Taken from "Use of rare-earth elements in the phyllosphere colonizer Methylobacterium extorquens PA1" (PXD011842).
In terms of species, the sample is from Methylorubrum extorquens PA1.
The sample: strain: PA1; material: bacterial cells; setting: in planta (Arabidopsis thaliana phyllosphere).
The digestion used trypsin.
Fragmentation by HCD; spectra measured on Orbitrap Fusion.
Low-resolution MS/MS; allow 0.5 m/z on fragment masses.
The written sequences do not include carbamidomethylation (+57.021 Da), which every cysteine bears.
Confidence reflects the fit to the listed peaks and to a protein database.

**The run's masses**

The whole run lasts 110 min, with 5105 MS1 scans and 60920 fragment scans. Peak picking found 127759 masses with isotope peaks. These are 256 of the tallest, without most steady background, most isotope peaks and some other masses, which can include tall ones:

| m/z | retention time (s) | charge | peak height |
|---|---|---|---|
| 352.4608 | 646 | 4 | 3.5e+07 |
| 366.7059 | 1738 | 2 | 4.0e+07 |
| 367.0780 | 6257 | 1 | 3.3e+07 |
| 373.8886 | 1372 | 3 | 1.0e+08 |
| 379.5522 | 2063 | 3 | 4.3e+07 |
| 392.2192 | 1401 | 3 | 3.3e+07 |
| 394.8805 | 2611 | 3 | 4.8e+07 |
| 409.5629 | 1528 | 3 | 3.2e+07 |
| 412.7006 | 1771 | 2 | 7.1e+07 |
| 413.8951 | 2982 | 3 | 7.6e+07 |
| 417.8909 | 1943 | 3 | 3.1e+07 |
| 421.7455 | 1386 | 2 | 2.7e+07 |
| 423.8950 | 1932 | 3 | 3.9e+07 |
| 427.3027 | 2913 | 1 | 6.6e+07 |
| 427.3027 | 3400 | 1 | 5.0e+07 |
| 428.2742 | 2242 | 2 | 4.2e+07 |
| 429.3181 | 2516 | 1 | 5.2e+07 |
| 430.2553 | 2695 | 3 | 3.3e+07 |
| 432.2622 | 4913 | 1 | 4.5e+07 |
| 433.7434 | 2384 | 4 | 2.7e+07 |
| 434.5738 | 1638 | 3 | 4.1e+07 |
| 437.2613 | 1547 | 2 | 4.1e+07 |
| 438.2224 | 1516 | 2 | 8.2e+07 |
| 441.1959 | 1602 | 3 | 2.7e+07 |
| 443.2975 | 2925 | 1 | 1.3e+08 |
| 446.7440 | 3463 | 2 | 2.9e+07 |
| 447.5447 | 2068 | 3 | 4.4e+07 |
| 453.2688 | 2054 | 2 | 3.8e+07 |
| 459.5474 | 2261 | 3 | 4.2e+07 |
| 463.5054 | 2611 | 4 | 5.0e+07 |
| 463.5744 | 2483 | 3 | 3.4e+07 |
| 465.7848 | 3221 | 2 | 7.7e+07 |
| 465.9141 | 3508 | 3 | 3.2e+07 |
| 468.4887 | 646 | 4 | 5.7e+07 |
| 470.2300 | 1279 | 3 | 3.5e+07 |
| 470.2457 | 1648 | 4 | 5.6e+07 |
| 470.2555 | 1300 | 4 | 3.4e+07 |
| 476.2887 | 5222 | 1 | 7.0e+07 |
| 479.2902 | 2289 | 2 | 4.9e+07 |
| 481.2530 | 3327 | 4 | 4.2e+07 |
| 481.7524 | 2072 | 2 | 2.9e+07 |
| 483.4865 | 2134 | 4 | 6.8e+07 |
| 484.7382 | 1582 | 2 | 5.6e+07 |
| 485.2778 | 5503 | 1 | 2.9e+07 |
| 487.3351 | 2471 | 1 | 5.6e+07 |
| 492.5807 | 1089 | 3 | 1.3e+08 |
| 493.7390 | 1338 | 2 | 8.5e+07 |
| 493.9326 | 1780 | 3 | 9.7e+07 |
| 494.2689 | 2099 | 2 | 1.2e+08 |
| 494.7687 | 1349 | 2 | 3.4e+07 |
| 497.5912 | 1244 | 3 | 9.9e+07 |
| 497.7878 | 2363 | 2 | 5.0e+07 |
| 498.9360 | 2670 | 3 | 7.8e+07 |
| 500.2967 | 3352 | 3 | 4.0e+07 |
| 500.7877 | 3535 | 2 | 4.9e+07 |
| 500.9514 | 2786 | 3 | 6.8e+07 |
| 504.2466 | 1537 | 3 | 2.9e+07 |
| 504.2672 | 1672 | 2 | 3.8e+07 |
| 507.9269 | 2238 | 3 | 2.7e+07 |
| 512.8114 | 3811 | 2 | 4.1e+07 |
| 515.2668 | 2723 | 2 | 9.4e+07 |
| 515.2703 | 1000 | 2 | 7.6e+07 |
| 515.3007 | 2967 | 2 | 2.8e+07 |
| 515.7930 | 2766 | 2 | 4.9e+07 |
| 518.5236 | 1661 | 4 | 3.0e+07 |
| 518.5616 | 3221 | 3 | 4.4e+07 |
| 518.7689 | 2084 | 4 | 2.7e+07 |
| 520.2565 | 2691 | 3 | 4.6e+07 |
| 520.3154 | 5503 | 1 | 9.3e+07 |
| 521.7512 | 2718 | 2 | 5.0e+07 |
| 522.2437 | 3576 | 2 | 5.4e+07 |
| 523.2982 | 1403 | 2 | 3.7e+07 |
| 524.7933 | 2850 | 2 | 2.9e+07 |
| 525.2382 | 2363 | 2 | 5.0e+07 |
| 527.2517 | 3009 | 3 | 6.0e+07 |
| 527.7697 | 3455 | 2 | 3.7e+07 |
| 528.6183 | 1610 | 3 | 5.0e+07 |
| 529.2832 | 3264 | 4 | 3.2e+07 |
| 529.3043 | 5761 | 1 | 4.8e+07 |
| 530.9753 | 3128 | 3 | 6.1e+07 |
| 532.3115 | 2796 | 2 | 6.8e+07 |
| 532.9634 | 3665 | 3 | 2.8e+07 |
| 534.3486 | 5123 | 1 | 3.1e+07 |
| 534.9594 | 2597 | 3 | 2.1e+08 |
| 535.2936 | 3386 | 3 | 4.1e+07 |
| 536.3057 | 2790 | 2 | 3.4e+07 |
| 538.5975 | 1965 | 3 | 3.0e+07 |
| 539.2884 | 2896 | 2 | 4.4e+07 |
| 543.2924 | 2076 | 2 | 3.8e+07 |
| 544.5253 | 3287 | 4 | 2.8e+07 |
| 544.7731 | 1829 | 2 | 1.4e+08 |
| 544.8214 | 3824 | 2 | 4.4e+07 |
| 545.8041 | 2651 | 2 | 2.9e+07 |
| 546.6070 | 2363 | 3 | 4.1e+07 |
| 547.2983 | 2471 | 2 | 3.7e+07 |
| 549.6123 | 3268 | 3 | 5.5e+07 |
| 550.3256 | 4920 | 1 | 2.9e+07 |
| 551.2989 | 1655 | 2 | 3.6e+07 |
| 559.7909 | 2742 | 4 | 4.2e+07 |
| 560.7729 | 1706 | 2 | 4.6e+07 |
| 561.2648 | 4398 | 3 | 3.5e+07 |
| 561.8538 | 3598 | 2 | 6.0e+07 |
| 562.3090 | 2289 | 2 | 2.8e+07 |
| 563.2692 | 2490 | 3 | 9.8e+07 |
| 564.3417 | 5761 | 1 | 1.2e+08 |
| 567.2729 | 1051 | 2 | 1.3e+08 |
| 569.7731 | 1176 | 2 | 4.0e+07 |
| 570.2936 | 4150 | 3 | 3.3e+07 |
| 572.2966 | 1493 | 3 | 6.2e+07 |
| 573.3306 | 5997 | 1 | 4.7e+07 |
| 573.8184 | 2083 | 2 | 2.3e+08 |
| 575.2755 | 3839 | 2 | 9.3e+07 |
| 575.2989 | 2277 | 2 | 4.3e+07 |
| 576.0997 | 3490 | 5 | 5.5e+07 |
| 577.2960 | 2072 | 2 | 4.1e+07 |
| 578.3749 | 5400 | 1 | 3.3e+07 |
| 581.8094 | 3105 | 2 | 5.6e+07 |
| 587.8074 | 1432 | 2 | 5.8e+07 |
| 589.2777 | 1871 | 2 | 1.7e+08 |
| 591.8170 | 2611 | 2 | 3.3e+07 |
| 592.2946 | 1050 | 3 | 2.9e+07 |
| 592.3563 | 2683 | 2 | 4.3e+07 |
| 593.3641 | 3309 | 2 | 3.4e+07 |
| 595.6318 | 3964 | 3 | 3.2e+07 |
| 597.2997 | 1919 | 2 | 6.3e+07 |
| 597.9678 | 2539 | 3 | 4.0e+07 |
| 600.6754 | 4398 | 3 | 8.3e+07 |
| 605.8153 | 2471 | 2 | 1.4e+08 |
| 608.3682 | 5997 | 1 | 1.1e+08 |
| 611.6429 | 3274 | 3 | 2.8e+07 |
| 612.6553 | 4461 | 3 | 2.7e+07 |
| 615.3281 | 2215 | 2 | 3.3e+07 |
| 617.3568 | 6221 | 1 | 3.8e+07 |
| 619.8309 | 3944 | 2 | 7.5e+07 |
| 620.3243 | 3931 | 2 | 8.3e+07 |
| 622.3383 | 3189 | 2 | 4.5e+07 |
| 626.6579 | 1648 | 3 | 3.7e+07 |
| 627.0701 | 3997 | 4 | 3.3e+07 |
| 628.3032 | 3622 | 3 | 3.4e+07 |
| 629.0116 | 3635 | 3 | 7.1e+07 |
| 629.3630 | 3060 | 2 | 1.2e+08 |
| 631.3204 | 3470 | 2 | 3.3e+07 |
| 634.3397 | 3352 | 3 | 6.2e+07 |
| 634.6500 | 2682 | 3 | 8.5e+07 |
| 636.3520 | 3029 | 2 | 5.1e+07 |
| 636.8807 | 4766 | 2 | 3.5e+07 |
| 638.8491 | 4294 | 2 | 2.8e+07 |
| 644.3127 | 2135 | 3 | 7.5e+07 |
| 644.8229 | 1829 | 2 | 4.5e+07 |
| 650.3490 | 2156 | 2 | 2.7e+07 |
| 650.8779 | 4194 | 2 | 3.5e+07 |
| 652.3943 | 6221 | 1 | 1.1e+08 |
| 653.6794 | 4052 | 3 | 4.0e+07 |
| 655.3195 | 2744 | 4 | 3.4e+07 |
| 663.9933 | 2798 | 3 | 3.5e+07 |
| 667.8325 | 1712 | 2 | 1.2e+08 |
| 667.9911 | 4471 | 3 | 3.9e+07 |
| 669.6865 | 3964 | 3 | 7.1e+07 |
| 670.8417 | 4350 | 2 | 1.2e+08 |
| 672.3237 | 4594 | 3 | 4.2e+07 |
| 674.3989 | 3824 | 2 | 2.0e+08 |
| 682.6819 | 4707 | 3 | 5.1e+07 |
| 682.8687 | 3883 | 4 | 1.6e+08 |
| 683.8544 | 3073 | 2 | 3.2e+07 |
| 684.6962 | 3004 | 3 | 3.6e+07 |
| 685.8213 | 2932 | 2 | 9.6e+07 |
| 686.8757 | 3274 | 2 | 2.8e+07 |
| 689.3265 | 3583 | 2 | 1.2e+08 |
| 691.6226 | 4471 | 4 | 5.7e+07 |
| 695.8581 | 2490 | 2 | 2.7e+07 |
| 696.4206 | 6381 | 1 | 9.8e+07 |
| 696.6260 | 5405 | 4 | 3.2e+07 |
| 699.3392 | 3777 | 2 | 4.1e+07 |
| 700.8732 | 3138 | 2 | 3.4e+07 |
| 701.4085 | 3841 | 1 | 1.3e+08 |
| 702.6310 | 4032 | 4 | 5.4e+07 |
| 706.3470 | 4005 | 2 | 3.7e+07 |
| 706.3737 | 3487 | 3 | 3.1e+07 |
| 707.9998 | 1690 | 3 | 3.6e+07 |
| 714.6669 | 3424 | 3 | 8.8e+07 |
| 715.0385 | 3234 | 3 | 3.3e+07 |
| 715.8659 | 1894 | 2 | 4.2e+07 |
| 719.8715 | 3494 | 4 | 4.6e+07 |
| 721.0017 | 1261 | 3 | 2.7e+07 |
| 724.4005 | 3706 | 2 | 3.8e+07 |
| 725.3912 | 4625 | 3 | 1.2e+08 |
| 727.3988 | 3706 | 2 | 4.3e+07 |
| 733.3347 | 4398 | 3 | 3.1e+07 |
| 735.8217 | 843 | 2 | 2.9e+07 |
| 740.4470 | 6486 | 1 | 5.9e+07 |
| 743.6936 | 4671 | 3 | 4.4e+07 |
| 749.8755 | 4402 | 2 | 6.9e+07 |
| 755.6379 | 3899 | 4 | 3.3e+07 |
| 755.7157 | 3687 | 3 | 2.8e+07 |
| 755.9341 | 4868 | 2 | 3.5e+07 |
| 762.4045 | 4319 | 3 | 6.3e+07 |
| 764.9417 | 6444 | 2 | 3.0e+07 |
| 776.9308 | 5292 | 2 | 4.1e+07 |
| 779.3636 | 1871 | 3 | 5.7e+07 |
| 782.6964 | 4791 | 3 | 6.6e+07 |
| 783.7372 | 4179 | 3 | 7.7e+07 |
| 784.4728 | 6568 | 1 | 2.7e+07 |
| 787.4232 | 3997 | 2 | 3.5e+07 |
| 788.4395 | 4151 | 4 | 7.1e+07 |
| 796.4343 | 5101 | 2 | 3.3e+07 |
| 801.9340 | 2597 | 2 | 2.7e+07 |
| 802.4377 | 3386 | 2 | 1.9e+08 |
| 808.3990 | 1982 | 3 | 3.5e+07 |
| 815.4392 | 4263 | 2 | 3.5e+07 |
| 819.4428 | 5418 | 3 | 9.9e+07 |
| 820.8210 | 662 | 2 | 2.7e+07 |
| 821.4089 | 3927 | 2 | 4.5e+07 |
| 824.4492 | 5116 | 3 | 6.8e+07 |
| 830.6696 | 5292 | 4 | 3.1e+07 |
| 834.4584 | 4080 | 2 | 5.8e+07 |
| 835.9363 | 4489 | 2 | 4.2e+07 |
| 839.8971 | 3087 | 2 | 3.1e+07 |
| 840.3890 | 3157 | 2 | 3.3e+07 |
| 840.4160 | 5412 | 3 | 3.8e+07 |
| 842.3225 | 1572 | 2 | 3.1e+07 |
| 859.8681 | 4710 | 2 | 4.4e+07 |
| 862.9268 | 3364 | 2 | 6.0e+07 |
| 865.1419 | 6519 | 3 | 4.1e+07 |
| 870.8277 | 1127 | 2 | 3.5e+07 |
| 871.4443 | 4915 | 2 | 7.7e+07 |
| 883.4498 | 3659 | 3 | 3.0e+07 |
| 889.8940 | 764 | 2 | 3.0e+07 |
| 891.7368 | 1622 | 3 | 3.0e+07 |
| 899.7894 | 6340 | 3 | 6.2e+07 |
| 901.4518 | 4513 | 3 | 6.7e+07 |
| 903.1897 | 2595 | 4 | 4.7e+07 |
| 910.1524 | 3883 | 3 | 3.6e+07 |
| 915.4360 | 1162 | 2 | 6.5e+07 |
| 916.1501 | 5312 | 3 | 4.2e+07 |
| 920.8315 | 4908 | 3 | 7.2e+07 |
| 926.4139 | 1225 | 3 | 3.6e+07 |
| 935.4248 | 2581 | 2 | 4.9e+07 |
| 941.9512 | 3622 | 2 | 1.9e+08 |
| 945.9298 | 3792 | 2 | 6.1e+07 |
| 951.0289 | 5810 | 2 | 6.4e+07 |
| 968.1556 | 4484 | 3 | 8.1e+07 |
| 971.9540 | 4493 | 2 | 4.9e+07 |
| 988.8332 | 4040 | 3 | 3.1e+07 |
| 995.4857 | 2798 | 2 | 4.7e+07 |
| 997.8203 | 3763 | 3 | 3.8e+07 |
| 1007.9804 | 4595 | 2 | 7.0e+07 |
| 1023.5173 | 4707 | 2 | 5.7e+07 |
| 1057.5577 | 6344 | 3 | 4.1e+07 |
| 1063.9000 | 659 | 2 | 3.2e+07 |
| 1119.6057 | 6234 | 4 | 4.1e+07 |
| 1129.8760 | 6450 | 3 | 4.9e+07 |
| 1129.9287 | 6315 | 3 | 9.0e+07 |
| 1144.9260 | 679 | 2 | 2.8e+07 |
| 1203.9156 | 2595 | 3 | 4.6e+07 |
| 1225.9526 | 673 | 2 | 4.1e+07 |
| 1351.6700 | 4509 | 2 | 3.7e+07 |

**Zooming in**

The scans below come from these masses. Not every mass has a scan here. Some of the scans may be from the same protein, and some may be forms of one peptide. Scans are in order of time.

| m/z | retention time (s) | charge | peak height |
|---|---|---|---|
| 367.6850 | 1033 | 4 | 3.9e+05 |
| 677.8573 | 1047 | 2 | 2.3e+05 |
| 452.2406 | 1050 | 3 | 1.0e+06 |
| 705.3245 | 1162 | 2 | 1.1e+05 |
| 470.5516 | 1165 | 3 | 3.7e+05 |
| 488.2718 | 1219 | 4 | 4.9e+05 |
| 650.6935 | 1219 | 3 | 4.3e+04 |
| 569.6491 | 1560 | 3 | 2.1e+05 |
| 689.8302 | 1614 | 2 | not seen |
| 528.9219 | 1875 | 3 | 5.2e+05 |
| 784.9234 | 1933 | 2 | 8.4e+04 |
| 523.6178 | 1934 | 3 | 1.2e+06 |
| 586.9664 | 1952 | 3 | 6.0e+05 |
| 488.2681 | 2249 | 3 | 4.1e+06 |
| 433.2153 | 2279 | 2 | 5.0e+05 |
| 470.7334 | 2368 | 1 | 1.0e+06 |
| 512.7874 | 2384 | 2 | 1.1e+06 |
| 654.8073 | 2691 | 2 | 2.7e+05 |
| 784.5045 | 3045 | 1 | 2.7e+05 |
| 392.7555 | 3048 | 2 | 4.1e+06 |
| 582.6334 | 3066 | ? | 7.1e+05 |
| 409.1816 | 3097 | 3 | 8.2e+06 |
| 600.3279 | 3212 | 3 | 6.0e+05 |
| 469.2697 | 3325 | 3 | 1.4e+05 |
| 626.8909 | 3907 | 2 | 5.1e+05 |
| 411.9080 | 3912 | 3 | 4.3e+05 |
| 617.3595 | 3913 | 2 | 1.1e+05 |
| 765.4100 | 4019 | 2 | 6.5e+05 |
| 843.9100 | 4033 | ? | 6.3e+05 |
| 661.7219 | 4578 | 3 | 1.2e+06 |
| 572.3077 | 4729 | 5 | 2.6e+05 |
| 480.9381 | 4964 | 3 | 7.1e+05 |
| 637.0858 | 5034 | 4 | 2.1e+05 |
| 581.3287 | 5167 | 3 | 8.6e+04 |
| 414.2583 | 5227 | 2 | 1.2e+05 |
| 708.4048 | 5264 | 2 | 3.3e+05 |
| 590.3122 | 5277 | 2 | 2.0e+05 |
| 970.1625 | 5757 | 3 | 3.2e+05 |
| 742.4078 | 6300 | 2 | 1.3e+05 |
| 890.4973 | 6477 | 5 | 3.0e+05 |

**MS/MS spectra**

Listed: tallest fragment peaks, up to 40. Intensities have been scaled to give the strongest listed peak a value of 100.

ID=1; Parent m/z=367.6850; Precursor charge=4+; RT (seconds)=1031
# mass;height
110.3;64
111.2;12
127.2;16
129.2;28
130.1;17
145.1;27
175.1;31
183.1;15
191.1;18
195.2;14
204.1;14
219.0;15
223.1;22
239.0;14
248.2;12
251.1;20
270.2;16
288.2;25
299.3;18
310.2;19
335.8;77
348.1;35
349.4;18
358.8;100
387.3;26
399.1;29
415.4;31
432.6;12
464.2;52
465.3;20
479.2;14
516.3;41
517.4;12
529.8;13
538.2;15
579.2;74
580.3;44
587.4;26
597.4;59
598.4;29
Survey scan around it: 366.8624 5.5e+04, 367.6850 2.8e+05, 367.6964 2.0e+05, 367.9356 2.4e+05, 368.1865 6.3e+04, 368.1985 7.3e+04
Assignment: TATHIDIHDSTTR
Chance of being right: 0.80
Competing matches: other - 0.20
Fragment assignments: immonium H = 110.3, a2 = 145.1, y1 = 175.1, b9+++ = 335.8, y6++ = 358.8, y10+++ = 399.1, y7++ = 415.4, y4 = 464.2, y4 iso1 = 465.3, y5 = 579.2

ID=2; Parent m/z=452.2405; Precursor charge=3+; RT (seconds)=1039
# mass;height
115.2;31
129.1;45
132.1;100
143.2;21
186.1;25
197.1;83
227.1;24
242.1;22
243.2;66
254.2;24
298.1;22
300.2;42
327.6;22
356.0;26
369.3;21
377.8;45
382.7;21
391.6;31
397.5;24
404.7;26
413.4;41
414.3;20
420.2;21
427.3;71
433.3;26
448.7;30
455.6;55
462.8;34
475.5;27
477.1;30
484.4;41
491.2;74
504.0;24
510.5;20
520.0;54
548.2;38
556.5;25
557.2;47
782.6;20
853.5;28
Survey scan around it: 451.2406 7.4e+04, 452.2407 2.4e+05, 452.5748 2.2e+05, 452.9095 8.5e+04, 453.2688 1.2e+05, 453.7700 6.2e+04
Assignment: RKEPEAAAAGGGQI
Chance of being right: 0.99
Fragment assignments: a1 = 129.1, y1 = 132.1, b2++ = 143.2, y2-H2O = 242.1, b7-H2O++ = 382.7, b7++ = 391.6, b8++ = 427.3, b9++ = 462.8, y6-H2O = 484.4, b10++ = 491.2, b11++ = 520.0, b12++ = 548.2, b7 = 782.6, b8 = 853.5

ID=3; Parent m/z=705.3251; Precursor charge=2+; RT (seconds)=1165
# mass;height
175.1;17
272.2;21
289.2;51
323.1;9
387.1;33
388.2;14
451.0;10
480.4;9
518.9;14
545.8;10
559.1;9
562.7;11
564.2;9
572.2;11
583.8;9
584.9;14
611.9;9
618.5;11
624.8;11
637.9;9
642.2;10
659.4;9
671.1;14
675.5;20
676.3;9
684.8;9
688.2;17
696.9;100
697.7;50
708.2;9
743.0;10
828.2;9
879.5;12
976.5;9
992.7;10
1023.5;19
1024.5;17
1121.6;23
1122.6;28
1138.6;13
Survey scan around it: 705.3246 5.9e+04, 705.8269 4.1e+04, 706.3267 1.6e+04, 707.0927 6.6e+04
Assignment: RDDQYGGSLENR
Chance of being right: 0.99
Fragment assignments: y1 = 175.1, b2 = 272.2, y2 = 289.2, b3 = 387.1, y5 = 618.5, y6 = 675.5, b8 = 879.5, b9 = 992.7, y9 = 1023.5, b10 = 1121.6, y10 = 1138.6

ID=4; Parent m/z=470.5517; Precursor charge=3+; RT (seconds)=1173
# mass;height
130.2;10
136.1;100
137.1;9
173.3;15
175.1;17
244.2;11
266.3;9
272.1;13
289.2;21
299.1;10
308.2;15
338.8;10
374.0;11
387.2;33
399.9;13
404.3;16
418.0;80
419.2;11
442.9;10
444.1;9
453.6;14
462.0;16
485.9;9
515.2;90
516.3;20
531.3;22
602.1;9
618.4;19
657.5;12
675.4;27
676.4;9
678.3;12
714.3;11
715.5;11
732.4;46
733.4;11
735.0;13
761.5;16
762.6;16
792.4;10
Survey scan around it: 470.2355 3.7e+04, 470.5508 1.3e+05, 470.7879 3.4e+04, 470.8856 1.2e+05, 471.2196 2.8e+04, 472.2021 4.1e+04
Same neutral mass as scan 3, in a different charge state and at about the same time. Recurring here: scan 3's b2, b3, y1, y2 and y6.
Assignment: RDDQYGGSLENR
Chance of being right: 0.99
Fragment assignments: immonium Y = 136.1, y1 = 175.1, a2 = 244.2, y4++ = 266.3, b2 = 272.1, y2 = 289.2, b3 = 387.2, b4 = 515.2, b4 iso1 = 516.3, y4 = 531.3, y5 or b11++ = 618.4, y6 = 675.4, y6 iso1 = 676.4, b5 = 678.3, y7 = 732.4, y7 iso1 = 733.4, b7 = 792.4

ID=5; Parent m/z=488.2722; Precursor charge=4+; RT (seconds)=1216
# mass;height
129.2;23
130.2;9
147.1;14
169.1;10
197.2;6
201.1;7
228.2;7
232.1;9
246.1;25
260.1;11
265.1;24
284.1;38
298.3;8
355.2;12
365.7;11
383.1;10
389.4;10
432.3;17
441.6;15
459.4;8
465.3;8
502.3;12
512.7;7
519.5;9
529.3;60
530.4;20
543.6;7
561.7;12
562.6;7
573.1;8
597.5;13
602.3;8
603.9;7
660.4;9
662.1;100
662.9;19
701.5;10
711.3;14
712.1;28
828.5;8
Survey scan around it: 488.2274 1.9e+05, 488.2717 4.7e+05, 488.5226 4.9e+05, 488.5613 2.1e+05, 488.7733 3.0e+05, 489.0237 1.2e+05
Assignment: SREEAKPKPVAEVPADVK
Chance of being right: 0.99
Fragment assignments: y1-H2O = 129.2, y1 = 147.1, y2-H2O = 228.2, y2 = 246.1, y5++ = 265.1, b3-H2O = 355.2, y4 = 432.3, b12+++ = 441.6, b4 = 502.3, y5 = 529.3, y5 iso1 = 530.4, b10++ = 561.7, b5 = 573.1, b11++ = 597.5, b17+++ = 602.3, b12++ = 662.1, b6 = 701.5, b13++ = 711.3, y8 = 828.5

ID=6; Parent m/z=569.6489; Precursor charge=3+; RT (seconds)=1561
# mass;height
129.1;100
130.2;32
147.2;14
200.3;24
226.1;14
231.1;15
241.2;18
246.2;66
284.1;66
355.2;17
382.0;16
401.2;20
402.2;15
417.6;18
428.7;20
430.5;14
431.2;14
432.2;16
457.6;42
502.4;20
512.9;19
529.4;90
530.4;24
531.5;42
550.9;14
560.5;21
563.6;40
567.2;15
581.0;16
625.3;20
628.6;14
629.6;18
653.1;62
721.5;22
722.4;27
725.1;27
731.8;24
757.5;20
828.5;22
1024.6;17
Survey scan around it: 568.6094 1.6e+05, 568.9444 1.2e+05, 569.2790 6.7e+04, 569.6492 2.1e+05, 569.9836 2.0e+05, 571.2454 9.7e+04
Relative to scan 5, the neutral mass is about 243.13 Da lighter. Shared peaks include scan 5's y1, y2, y4, y5 and y8.
Assignment: EEAKPKPVAEVPADVK
Chance of being right: 0.99
Fragment assignments: y1-H2O = 129.1, y1 = 147.2, a2 = 231.1, b2-H2O = 241.2, y2 = 246.2, y12+++ = 417.6, y4 = 432.2, y10++ = 512.9, y5 = 529.4, y5 iso1 = 530.4, b10-H2O++ = 531.5, p-H2O+++ = 563.6, b11-H2O++ = 581.0, y12++ = 625.3, y6 = 628.6, b12-H2O++ = 629.6, b14-H2O++ = 722.4, y14++ = 725.1, b14++ = 731.8, y7 = 757.5, y8 = 828.5, y10 = 1024.6

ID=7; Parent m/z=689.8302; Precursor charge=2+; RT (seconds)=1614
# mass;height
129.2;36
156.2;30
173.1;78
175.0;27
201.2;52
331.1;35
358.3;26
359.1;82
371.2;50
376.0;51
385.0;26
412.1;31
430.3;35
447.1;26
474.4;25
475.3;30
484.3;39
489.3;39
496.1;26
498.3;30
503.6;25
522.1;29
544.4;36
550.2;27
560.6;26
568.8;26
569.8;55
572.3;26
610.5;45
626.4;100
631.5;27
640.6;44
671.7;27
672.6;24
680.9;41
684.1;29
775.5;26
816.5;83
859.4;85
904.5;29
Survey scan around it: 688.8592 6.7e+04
Assignment: unknown

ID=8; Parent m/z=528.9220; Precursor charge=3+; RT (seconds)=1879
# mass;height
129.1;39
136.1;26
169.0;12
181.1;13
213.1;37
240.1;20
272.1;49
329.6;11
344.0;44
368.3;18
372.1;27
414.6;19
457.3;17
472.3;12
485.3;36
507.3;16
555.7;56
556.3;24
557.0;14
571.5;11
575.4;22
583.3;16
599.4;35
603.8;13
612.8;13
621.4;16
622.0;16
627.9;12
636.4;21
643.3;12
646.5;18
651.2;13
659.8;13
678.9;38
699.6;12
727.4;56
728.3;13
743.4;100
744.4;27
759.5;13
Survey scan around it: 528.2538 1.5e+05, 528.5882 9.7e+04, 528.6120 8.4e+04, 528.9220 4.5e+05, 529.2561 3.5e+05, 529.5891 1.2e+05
Assignment: MPDMPAAKPASSEPR
Chance of being right: 0.99
Fragment assignments: y2 = 272.1, b3 = 344.0, y7++ = 372.1, b4-H2O = 457.3, y14+++ = 485.3, y10++ = 507.3, y11++ = 555.7, y5 = 575.4, y12++ = 621.4, b6 = 643.3, y6 = 646.5, y13++ = 678.9, y14++ = 727.4, y7 = 743.4, y7 iso1 = 744.4

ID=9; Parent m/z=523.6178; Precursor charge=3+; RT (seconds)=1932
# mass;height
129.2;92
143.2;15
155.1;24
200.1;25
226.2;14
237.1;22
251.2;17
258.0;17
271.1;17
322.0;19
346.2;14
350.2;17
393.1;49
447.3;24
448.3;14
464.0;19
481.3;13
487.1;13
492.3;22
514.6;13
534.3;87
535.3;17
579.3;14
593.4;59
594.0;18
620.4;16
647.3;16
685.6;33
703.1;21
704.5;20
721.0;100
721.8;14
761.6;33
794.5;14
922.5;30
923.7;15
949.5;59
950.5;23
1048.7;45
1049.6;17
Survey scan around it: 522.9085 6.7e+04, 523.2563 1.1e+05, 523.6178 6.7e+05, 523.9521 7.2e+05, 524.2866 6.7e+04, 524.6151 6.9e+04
Assignment: GAAAIHVSTGGLSTAQK
Chance of being right: 0.99
Fragment assignments: b2 or y1-H2O = 129.2, b3 = 200.1, b4 = 271.1, y3 = 346.2, y4 = 447.3, y15+++ = 481.3, y5 = 534.3, y5 iso1 = 535.3, y12++ = 593.4, b7 = 620.4, y6 = 647.3, y14++ = 685.6, b16-H2O++ = 703.1, y7 = 704.5, y15++ = 721.0, y8 = 761.6, b11 = 922.5, b11 iso1 = 923.7, y10 = 949.5, y10 iso1 = 950.5, y11 = 1048.7, y11 iso1 = 1049.6

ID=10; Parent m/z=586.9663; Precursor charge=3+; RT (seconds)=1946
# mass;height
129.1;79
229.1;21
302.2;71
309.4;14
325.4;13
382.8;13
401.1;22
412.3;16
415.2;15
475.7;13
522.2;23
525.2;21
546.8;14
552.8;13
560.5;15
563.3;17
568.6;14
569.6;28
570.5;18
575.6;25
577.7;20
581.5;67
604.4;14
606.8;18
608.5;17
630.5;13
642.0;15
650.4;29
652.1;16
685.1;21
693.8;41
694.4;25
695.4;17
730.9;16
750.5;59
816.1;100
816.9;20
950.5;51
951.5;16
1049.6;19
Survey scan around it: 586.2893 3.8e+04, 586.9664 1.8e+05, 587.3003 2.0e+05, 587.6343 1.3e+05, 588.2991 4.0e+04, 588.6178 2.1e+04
Assignment: KMISSYVGENKEFAR
Chance of being right: 0.99
Fragment assignments: y2-NH3 = 229.1, y6++ = 382.8, y8++ = 475.7, y4 = 522.2, y9++ = 525.2, y10++ = 606.8, y5 or y11++ = 650.4, y12++ = 693.8, y13++ = 750.5, y14++ = 816.1, y8 = 950.5, y8 iso1 = 951.5, y9 = 1049.6

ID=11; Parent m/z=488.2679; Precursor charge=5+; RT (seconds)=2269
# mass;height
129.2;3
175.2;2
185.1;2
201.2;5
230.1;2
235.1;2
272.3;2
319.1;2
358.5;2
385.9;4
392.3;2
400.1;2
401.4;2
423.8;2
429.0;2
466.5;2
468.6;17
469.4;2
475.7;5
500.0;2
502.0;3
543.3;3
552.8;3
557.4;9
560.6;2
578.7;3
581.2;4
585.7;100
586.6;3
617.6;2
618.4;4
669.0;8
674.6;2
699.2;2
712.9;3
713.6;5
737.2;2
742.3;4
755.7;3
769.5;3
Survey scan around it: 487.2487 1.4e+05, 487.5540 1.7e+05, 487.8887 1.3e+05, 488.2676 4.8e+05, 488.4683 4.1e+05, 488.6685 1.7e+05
Assignment: not identified

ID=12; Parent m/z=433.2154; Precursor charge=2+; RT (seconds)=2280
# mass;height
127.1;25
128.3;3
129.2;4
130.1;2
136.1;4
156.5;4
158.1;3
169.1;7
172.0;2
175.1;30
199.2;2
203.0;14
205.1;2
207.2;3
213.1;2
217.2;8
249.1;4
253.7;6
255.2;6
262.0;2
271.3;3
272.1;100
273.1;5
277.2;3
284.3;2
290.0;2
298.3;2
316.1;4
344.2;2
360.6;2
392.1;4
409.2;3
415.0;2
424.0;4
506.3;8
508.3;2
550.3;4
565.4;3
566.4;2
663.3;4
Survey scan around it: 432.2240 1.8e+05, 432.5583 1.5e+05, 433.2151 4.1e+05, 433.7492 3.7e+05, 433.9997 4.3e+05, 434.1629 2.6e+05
Assignment: AMLYDPR
Chance of being right: 0.85
Competing matches: other - 0.15
Fragment assignments: immonium Y = 136.1, y1-NH3 = 158.1, y1 or a2 = 175.1, b2 = 203.0, y2 = 272.1, b3 = 316.1, y4 = 550.3, y5 = 663.3

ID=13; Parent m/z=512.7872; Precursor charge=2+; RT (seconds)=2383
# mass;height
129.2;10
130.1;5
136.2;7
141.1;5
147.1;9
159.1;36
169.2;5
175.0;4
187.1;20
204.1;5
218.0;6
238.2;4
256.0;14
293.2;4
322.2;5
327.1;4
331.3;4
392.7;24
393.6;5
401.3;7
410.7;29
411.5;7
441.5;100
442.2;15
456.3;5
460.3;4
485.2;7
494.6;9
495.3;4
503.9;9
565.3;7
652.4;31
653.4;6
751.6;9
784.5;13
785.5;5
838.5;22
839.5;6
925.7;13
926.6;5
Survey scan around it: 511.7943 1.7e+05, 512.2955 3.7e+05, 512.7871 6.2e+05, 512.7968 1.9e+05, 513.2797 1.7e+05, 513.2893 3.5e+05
Assignment: VSSVSAYLAK
Chance of being right: 0.99
Fragment assignments: y1-H2O = 129.2, immonium Y = 136.2, y1 = 147.1, a2 = 159.1, b2-H2O = 169.2, b2 = 187.1, y2 = 218.0, b3-H2O = 256.0, y3 = 331.3, y8-H2O++ = 410.7, b5-H2O = 442.2, b5 = 460.3, p-H2O++ = 503.9, y5 = 565.3, y6 = 652.4, y6 iso1 = 653.4, y7 = 751.6, y8 = 838.5, y8 iso1 = 839.5, y9 = 925.7, y9 iso1 = 926.6

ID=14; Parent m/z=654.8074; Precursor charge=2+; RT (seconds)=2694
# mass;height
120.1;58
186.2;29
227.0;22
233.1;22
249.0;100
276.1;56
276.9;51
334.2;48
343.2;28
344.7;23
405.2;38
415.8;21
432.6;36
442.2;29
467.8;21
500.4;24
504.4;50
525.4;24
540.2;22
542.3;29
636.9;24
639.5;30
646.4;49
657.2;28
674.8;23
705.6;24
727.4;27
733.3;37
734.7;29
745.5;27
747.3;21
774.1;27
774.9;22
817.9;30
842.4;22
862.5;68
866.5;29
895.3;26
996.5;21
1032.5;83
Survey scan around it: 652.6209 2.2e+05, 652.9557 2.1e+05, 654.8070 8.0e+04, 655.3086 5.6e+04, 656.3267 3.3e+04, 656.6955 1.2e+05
Assignment: FEGLENDVETR
Chance of being right: 0.99
Fragment assignments: y2 = 276.1, b3 = 334.2, y3 = 405.2, y4 = 504.4, y6 = 733.3, y7 = 862.5, y9 = 1032.5

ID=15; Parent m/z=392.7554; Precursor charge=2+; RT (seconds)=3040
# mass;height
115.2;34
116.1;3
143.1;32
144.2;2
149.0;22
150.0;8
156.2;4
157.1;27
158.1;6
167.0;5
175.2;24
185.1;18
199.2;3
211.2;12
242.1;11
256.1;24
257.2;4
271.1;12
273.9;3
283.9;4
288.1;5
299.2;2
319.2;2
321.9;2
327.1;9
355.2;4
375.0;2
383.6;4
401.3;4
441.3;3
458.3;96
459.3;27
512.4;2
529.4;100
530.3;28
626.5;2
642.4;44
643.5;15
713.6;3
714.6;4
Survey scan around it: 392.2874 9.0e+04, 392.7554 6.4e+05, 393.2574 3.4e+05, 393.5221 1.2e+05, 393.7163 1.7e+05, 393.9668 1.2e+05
Assignment: AALAGLLR
Chance of being right: 0.99
Fragment assignments: a2 = 115.2, b2 = 143.1, y1-H2O = 157.1, y1 = 175.2, b3 = 256.1, y2-NH3 = 271.1, y2 = 288.1, a4 = 299.2, y6++ = 321.9, b4 = 327.1, y3 = 401.3, y4-NH3 = 441.3, y4 = 458.3, y4 iso1 = 459.3, y5-NH3 = 512.4, y5 = 529.4, y5 iso1 = 530.3, y6 = 642.4, y6 iso1 = 643.5

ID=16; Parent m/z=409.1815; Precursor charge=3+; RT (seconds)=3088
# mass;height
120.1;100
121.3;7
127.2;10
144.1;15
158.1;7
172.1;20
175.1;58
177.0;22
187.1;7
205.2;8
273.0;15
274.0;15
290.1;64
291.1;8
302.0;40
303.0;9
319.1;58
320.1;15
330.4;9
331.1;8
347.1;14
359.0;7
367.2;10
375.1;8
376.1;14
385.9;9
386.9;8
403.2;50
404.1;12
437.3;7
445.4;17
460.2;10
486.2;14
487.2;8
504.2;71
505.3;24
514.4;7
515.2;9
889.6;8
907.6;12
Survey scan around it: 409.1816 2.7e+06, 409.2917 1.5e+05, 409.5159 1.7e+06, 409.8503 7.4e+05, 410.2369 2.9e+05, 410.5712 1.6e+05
Assignment: none found

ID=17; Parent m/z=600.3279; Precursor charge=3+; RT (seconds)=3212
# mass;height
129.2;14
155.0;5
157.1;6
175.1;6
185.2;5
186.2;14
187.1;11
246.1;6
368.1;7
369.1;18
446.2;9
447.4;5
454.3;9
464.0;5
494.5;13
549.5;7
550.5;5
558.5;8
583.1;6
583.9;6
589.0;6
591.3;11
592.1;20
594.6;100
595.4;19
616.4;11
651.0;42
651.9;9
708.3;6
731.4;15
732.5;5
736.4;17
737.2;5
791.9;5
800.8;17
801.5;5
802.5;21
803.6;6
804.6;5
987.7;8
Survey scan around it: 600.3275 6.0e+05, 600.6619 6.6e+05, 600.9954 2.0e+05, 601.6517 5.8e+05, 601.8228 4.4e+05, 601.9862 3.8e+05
Assignment: QAEGILAEGKADAVSLAR
Chance of being right: 0.99
Fragment assignments: y1-H2O = 157.1, y1 = 175.1, y2 = 246.1, b4-H2O = 368.1, b4-NH3 = 369.1, y4 = 446.2, y10++ = 494.5, b12++ = 592.1, y6 = 616.4, y13++ = 651.0, y7 = 731.4, y7 iso1 = 732.5, y15++ = 736.4, y16++ = 800.8, y8 = 802.5, y8 iso1 = 803.6, y10 = 987.7

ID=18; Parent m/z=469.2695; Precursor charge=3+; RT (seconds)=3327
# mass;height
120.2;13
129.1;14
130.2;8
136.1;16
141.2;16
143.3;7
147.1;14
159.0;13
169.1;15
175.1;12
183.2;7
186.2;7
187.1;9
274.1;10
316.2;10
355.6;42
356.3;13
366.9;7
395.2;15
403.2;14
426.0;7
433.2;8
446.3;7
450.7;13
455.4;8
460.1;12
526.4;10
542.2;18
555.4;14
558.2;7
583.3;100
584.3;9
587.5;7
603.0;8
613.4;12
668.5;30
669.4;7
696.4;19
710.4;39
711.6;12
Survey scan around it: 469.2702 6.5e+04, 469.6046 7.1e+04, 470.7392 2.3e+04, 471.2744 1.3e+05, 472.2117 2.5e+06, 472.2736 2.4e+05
Assignment: IRAGGAGIPAFFTK
Chance of being right: 0.99
Fragment assignments: immonium F = 120.2, y1-H2O = 129.1, y1 = 147.1, y6++ = 355.6, y3 = 395.2, y7-H2O++ = 403.2, b5 = 455.4, b6 = 526.4, y4 = 542.2, b7 = 583.3, b7 iso1 = 584.3, y5 = 613.4, b8 = 696.4, y6 = 710.4, y6 iso1 = 711.6

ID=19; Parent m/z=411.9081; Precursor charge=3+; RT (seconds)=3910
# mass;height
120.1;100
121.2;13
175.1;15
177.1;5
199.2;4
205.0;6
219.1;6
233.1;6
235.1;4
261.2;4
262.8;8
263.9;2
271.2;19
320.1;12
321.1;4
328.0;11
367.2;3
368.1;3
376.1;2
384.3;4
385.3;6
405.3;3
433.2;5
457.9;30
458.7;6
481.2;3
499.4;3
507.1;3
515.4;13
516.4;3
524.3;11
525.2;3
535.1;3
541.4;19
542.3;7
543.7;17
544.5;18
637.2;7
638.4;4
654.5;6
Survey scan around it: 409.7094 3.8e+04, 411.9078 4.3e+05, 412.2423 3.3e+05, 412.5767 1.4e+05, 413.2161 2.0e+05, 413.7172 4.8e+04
Assignment: FGDFIIPIRR
Chance of being right: 0.99
Fragment assignments: immonium F = 120.1, y1 = 175.1, a2 = 177.1, b2 = 205.0, y4++ = 271.2, b3 = 320.1, y5++ = 328.0, y6++ = 384.3, y7++ = 457.9, y8++ = 515.4, y4-NH3 = 524.3, y4-NH3 iso1 = 525.2, y4 = 541.4, y4 iso1 = 542.3, y9++ = 543.7, y5 = 654.5

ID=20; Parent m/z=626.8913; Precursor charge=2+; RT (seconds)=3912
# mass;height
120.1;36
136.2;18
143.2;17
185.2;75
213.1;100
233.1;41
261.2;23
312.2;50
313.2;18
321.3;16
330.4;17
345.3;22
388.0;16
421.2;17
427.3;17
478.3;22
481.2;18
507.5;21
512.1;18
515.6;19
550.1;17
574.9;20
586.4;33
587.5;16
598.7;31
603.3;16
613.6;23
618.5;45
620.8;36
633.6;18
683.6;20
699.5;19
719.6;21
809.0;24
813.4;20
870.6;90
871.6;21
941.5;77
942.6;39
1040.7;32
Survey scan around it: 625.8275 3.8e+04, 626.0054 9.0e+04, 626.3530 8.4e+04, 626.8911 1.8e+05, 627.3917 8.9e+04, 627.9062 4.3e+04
Assignment: VLVAGGGIAGLAVR
Chance of being right: 0.99
Fragment assignments: a2 = 185.2, b2 = 213.1, b3 = 312.2, y3 = 345.3, y6 = 586.4, y6 iso1 = 587.5, y7 = 699.5, y10 = 870.6, y10 iso1 = 871.6, y11 = 941.5, y11 iso1 = 942.6, y12 = 1040.7

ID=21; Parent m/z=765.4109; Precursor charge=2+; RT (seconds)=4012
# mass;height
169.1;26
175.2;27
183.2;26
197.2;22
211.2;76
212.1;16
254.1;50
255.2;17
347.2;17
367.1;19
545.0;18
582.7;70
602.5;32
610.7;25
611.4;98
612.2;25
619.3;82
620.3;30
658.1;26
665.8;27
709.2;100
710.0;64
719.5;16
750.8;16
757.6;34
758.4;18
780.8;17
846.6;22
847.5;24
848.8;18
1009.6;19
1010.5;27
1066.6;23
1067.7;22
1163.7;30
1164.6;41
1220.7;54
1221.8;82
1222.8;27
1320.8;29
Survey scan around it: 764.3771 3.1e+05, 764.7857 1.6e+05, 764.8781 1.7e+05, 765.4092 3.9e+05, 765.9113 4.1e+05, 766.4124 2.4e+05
Assignment: IPVGPGYQVPFAER
Chance of being right: 0.99
Fragment assignments: y1 = 175.2, a2 = 183.2, b2 = 211.2, y10++ = 582.7, y5 = 619.3, y5 iso1 = 620.3, y13++ = 709.2, y7 = 846.6, y8 = 1009.6, y9 = 1066.6, y10 = 1163.7, y11 = 1220.7

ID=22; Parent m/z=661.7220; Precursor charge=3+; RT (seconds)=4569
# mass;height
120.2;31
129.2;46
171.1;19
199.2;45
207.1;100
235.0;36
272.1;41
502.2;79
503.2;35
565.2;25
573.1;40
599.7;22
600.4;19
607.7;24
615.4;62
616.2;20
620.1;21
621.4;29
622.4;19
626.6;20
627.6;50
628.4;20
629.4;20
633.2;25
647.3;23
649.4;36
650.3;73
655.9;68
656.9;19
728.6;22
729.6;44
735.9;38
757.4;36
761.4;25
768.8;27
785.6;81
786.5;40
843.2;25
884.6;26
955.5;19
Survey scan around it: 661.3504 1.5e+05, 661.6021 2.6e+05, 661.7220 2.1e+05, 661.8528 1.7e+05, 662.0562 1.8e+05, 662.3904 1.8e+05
Assignment: IKAETGLTTIAVGLITEPR
Chance of being right: 0.90
Fragment assignments: y2 = 272.1, y4 = 502.2, y4 iso1 = 503.2, b12++ = 599.7, b6 = 600.4, y5 = 615.4, p-H2O+++ = 655.9, y6 = 728.6, y7 = 785.6, y7 iso1 = 786.5, y8 = 884.6, y9 = 955.5

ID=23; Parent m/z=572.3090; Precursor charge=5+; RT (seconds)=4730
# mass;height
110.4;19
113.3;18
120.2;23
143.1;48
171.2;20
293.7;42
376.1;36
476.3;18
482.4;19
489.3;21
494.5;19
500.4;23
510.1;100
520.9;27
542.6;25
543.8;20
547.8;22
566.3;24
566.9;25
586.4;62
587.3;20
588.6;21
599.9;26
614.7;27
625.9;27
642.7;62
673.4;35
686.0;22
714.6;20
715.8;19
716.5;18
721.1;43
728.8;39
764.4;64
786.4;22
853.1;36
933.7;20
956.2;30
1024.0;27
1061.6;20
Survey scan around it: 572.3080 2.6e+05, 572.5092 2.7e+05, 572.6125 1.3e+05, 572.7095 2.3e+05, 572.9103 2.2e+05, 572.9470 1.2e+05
Assignment: LGIDAVELHGAHGYLLHQFLSPLSNR
Chance of being right: 0.90
Fragment assignments: immonium F = 120.2, a2 = 143.1, b2 = 171.2, y5++ = 293.7, y3 = 376.1, y4 = 489.3, y5 = 586.4, y5 iso1 = 587.3, y10++ or b17+++ = 599.9, b18+++ = 642.7, y6 = 673.4, y19+++ = 721.1, y7 = 786.4, y8 = 933.7, y18++ = 1024.0, y9 = 1061.6

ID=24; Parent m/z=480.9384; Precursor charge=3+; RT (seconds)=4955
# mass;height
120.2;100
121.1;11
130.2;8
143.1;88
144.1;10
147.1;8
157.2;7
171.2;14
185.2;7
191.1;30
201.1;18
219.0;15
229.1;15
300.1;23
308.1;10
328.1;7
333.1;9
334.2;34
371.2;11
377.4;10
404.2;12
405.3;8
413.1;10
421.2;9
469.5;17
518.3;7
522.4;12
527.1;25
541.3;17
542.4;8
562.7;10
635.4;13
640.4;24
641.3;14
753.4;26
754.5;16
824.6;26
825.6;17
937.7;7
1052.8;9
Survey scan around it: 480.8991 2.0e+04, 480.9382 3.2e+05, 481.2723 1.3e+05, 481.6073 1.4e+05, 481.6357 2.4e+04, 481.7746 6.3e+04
Assignment: GLFADLAIVHAWK
Chance of being right: 0.99
Fragment assignments: immonium F = 120.2, y1-NH3 = 130.2, a2 = 143.1, y1 = 147.1, b2 = 171.2, b3-H2O or b6-H2O++ = 300.1, y2 = 333.1, b4-H2O = 371.2, y6++ = 377.4, y3 = 404.2, y7++ = 413.1, y8++ = 469.5, y9++ = 527.1, y4 = 541.3, y4 iso1 = 542.4, y10++ = 562.7, y5 = 640.4, y6 = 753.4, y6 iso1 = 754.5, y7 = 824.6, y7 iso1 = 825.6, y8 = 937.7, y9 = 1052.8

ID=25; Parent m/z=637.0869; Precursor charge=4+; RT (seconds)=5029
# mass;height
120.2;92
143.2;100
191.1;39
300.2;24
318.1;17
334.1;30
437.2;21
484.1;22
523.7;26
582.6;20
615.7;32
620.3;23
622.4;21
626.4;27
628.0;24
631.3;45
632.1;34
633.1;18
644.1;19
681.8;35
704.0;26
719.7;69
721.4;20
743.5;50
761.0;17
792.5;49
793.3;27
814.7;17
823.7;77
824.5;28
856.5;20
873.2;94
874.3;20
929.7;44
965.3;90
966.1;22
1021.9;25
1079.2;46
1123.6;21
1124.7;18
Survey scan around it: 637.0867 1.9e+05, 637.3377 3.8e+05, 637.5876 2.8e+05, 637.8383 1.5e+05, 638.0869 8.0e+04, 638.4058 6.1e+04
Compared with scan 24, the neutral mass is about 1104.53 Da heavier. Shifted by that mass, divided by the ion's charge: scan 24's y6++ to 929.7 (y16++ here), y7++ to 965.3 (y17++ here), y8++ to 1021.9 (y18++ here), y9++ to 1079.2 (y19++ here).
Assignment: GLFADLAIVHAWKGDTEGNLVYR
Chance of being right: 0.99
Fragment assignments: immonium F = 120.2, a2 = 143.2, b3-H2O = 300.2, b3 = 318.1, y3 = 437.2, y15+++ = 582.6, y16+++ = 620.3, y11++ = 626.4, b18+++ = 628.0, y18+++ = 681.8, b20+++ = 704.0, y12++ = 719.7, y6 = 721.4, y20+++ = 743.5, y21+++ = 792.5, y14++ = 823.7, y15++ = 873.2, y16++ = 929.7, y17++ = 965.3, y18++ = 1021.9, y19++ = 1079.2, y10 = 1123.6, y10 iso1 = 1124.7

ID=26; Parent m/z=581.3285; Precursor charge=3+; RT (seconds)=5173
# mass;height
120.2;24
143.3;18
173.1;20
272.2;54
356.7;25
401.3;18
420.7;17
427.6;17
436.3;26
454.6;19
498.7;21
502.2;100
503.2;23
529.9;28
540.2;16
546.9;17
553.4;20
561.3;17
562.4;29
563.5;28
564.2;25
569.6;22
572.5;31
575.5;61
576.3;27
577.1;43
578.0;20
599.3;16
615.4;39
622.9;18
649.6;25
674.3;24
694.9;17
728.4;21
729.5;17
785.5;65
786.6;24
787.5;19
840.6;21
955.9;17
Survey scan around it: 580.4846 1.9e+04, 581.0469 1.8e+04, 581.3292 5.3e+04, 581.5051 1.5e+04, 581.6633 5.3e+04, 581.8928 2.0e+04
Compared with scan 22, this peptide measures about 241.18 Da lighter. Recurring here: that scan's y2, y4, y5, y6 and y7.
Assignment: AETGLTTIAVGLITEPR
Chance of being right: 0.99
Fragment assignments: a2 = 173.1, y2 = 272.2, y3 = 401.3, b9-H2O++ = 420.7, y4 = 502.2, y4 iso1 = 503.2, p-H2O+++ = 575.5, y5 = 615.4, b7 = 674.3, y6 = 728.4, y7 = 785.5, y7 iso1 = 786.6

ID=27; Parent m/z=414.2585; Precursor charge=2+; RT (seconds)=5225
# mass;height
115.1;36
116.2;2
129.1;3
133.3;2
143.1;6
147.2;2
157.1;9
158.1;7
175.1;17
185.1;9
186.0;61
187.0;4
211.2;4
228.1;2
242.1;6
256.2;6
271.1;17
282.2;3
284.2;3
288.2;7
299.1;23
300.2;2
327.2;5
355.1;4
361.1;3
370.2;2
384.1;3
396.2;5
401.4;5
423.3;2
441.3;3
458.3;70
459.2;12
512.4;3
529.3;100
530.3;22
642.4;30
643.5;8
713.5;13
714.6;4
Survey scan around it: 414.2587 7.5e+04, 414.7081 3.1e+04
Relative to scan 15, the neutral mass is about 43.01 Da heavier. The peaks in common include that scan's y1, y2, y3, y4, y5 and y6. Moved by the same mass: that scan's b2 to 186.0, b3 to 299.1, b4 to 370.2.
Assignment: (carb)-AALAGLLR
Chance of being right: 0.80
Competing matches: other - 0.20
Fragment assignments: b1 = 115.1, y1-H2O = 157.1, y1 = 175.1, b2 = 186.0, a3 or y2-NH3 = 271.1, y2 = 288.2, b3 = 299.1, b4 = 370.2, y3-NH3 = 384.1, y3 = 401.4, y4-NH3 = 441.3, y4 = 458.3, y4 iso1 = 459.2, y5 = 529.3, y5 iso1 = 530.3, y6 = 642.4, y6 iso1 = 643.5, y7 = 713.5, y7 iso1 = 714.6

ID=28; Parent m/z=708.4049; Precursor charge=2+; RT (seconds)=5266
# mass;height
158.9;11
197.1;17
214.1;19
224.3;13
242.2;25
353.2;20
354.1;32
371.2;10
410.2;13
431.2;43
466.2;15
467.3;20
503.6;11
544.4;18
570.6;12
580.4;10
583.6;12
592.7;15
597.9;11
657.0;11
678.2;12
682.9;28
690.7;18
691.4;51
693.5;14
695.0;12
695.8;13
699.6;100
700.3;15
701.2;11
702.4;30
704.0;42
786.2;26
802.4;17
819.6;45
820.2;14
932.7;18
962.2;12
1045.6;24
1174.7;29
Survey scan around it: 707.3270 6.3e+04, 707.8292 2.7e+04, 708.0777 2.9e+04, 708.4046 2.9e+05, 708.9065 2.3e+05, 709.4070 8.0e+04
Assignment: QLELLQFIQQR
Chance of being right: 0.99
Fragment assignments: a2 = 214.1, b2-H2O = 224.3, b2 = 242.2, b3-H2O = 353.2, b3 = 371.2, y3 = 431.2, b4-H2O = 466.2, b4-NH3 = 467.3, y4 = 544.4, b5-NH3 = 580.4, y5 = 691.4, p-H2O++ = 699.6, y6-NH3 = 802.4, y6 = 819.6, y8 = 1045.6, y9 = 1174.7

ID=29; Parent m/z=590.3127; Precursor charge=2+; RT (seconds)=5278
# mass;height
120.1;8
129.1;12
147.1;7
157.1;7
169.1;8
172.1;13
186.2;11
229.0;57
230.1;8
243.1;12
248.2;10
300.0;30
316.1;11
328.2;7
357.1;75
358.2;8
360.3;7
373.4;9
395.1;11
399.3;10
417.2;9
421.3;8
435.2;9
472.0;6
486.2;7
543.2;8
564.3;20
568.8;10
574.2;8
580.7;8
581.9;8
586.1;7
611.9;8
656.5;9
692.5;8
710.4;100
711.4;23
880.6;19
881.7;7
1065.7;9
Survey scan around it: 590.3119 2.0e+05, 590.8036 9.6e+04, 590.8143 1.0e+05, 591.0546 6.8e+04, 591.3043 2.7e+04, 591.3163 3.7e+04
Relative to scan 18, the neutral mass is about 226.18 Da lighter. Recurring here: scan 18's y1, y3 and y6. Moved by the same mass: that scan's b5 to 229.0 (b3 here), b6 to 300.0 (b4 here), b7 to 357.1 (b5 here).
Assignment: (carb)-AGGAGIPAFFTK
Chance of being right: 0.90
Fragment assignments: immonium F = 120.1, y1-H2O = 129.1, y1 = 147.1, b2 = 172.1, b3 = 229.0, y2 = 248.2, b4 = 300.0, b5 = 357.1, b5 iso1 = 358.2, y3 = 395.1, y6-H2O = 692.5, y6 = 710.4, y6 iso1 = 711.4, y8 = 880.6, y8 iso1 = 881.7, y11 = 1065.7

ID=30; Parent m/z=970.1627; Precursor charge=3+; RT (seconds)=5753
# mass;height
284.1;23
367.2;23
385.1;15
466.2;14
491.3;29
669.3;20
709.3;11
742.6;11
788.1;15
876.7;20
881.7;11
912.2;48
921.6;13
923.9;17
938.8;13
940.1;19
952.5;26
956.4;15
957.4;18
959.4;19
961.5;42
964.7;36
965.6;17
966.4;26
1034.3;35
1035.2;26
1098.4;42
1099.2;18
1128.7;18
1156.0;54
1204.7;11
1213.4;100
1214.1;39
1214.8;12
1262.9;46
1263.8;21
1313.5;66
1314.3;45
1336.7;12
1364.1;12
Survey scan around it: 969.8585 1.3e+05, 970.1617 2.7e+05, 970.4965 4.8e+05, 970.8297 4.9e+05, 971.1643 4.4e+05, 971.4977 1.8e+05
Assignment: SPVTVDDGAMIATSFPSFRPTMLALGAR
Chance of being right: 0.90
Fragment assignments: b3 = 284.1, b4-H2O = 367.2, b4 = 385.1, b5-H2O = 466.2, y16++ = 876.7, y17++ or b18++ = 912.2, y19++ = 1034.3, y21++ = 1098.4, y22++ = 1156.0, y23++ = 1213.4, y11-H2O = 1214.8, y24++ = 1262.9, y25++ = 1313.5

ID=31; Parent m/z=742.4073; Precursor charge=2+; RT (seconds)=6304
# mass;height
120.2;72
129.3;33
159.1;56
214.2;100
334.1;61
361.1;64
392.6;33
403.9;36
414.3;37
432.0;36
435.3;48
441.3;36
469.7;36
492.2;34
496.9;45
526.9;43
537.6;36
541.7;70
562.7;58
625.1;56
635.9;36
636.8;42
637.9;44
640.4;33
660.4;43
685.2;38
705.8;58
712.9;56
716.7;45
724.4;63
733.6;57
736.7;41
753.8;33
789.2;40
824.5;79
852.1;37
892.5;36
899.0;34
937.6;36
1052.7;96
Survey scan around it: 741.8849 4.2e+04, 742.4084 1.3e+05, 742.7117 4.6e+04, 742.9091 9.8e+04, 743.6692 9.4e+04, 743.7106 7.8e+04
Against scan 24, the neutral mass is about 43.01 Da heavier. The peaks in common include that scan's y5, y7, y8, y9 and y9++. Shifted by that mass: scan 24's b2 to 214.2.
Assignment: (carb)-GLFADLAIVHAWK
Chance of being right: 0.90
Fragment assignments: immonium F = 120.2, immonium W = 159.1, b2 = 214.2, b3 = 361.1, y9++ = 526.9, y11++ = 635.9, y5 = 640.4, b6 = 660.4, p-H2O++ = 733.6, y7 = 824.5, y8 = 937.6, y9 = 1052.7

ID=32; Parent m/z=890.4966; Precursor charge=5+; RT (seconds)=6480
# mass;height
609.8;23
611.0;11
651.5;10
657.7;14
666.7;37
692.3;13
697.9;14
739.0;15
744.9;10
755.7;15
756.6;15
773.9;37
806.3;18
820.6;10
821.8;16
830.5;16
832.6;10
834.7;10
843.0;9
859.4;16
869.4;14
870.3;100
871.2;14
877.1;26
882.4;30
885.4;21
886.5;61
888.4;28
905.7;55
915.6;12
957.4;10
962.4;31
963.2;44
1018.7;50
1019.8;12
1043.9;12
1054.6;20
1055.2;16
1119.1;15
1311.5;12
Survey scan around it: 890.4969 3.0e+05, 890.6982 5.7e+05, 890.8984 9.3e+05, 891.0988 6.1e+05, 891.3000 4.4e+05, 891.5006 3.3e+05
Assignment: not identified

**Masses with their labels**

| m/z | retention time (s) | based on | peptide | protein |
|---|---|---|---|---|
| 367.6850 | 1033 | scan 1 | TATHIDIHDSTTR (uncertain) | DUF3606 domain-containing protein (A0A1P8QVG3), if the peptide is right |
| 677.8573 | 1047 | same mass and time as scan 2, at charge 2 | RKEPEAAAAGGGQI | atoD |
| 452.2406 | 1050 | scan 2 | RKEPEAAAAGGGQI | atoD |
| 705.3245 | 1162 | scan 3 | RDDQYGGSLENR | Putative NADH:flavin oxidoreductase/NADH oxidase (A0A2N9ASC7) |
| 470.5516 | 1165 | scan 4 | RDDQYGGSLENR | Putative NADH:flavin oxidoreductase/NADH oxidase (A0A2N9ASC7) |
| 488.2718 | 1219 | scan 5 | SREEAKPKPVAEVPADVK | mscL |
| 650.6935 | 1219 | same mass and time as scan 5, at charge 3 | SREEAKPKPVAEVPADVK | mscL |
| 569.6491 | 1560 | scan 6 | EEAKPKPVAEVPADVK | mscL |
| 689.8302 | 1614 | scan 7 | unassigned | - |
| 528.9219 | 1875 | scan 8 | MPDMPAAKPASSEPR | lexA |
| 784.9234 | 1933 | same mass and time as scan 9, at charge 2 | GAAAIHVSTGGLSTAQK | Putative NADH:flavin oxidoreductase/NADH oxidase (A0A2N9ASC7) |
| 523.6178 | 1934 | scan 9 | GAAAIHVSTGGLSTAQK | Putative NADH:flavin oxidoreductase/NADH oxidase (A0A2N9ASC7) |
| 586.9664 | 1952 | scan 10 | KMISSYVGENKEFAR | atoD |
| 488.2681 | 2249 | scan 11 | unassigned | - |
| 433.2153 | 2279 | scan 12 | AMLYDPR | Putative NADH:flavin oxidoreductase/NADH oxidase (A0A2N9ASC7) |
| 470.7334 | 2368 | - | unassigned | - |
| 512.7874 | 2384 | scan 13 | VSSVSAYLAK | DUF3606 domain-containing protein (A0A1P8QVG3) |
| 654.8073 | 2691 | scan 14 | FEGLENDVETR | metF |
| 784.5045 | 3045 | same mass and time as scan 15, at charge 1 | AALAGLLR | atoD |
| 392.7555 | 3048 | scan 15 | AALAGLLR | atoD |
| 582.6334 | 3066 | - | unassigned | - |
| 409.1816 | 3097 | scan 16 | unassigned | - |
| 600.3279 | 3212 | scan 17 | QAEGILAEGKADAVSLAR | Putative NADH:flavin oxidoreductase/NADH oxidase (A0A2N9ASC7) |
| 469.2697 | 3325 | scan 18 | IRAGGAGIPAFFTK | atoD |
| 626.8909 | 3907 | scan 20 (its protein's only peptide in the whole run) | VLVAGGGIAGLAVR | FAD-dependent monooxygenase (A0AAX3WGL9) (rests on one peptide) |
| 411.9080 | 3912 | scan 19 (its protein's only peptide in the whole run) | FGDFIIPIRR | Rubrerythrin family protein (A0A1S1P0E8) (rests on one peptide) |
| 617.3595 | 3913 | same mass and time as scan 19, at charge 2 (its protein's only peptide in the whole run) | FGDFIIPIRR | Rubrerythrin family protein (A0A1S1P0E8) (rests on one peptide) |
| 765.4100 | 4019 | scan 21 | IPVGPGYQVPFAER | Putative NADH:flavin oxidoreductase/NADH oxidase (A0A2N9ASC7) |
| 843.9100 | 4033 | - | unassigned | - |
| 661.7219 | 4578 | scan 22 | IKAETGLTTIAVGLITEPR | Putative NADH:flavin oxidoreductase/NADH oxidase (A0A2N9ASC7) |
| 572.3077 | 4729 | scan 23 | LGIDAVELHGAHGYLLHQFLSPLSNR | Putative NADH:flavin oxidoreductase/NADH oxidase (A0A2N9ASC7) |
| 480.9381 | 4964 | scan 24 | GLFADLAIVHAWK | atoD |
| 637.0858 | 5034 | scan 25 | GLFADLAIVHAWKGDTEGNLVYR | atoD |
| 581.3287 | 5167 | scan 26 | AETGLTTIAVGLITEPR | Putative NADH:flavin oxidoreductase/NADH oxidase (A0A2N9ASC7) |
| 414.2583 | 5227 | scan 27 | (carb)-AALAGLLR (uncertain) | atoD, if the peptide is right |
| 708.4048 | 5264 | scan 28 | QLELLQFIQQR | lexA |
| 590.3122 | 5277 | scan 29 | (carb)-AGGAGIPAFFTK | atoD |
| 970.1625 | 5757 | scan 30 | SPVTVDDGAMIATSFPSFRPTMLALGAR | aroA |
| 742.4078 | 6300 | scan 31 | (carb)-GLFADLAIVHAWK | atoD |
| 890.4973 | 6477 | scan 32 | unassigned | - |

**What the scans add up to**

- Scans 2, 10, 15, 18, 24, 25, 29 and 31: 7 peptides of Acetyl-CoA:acetoacetyl-CoA transferase, alpha subunit (atoD, A0A1S1NZ53, Methylorubrum extorquens). These scans cover residues 10-17, 73-87, 108-121, 147-169 and 232-245 of its 245 residues. Scan 27 may belong here too.
- Scans 3, 4, 9, 12, 17, 21, 22, 23 and 26: 8 peptides of Putative NADH:flavin oxidoreductase/NADH oxidase (TK0001_3627, A0A2N9ASC7, Methylorubrum extorquens). These scans cover residues 171-208 and 259-333 of its 372 residues.
- Scans 5 and 6: 2 peptides of Large-conductance mechanosensitive channel (mscL, A9W5W6, Methylorubrum extorquens). These scans cover residues 110-127 of its 141 residues.
- Scans 8 and 28: 2 peptides of LexA repressor (lexA, A0AAX3WH31, Methylorubrum extorquens). These scans cover residues 6-16 and 69-83 of its 240 residues.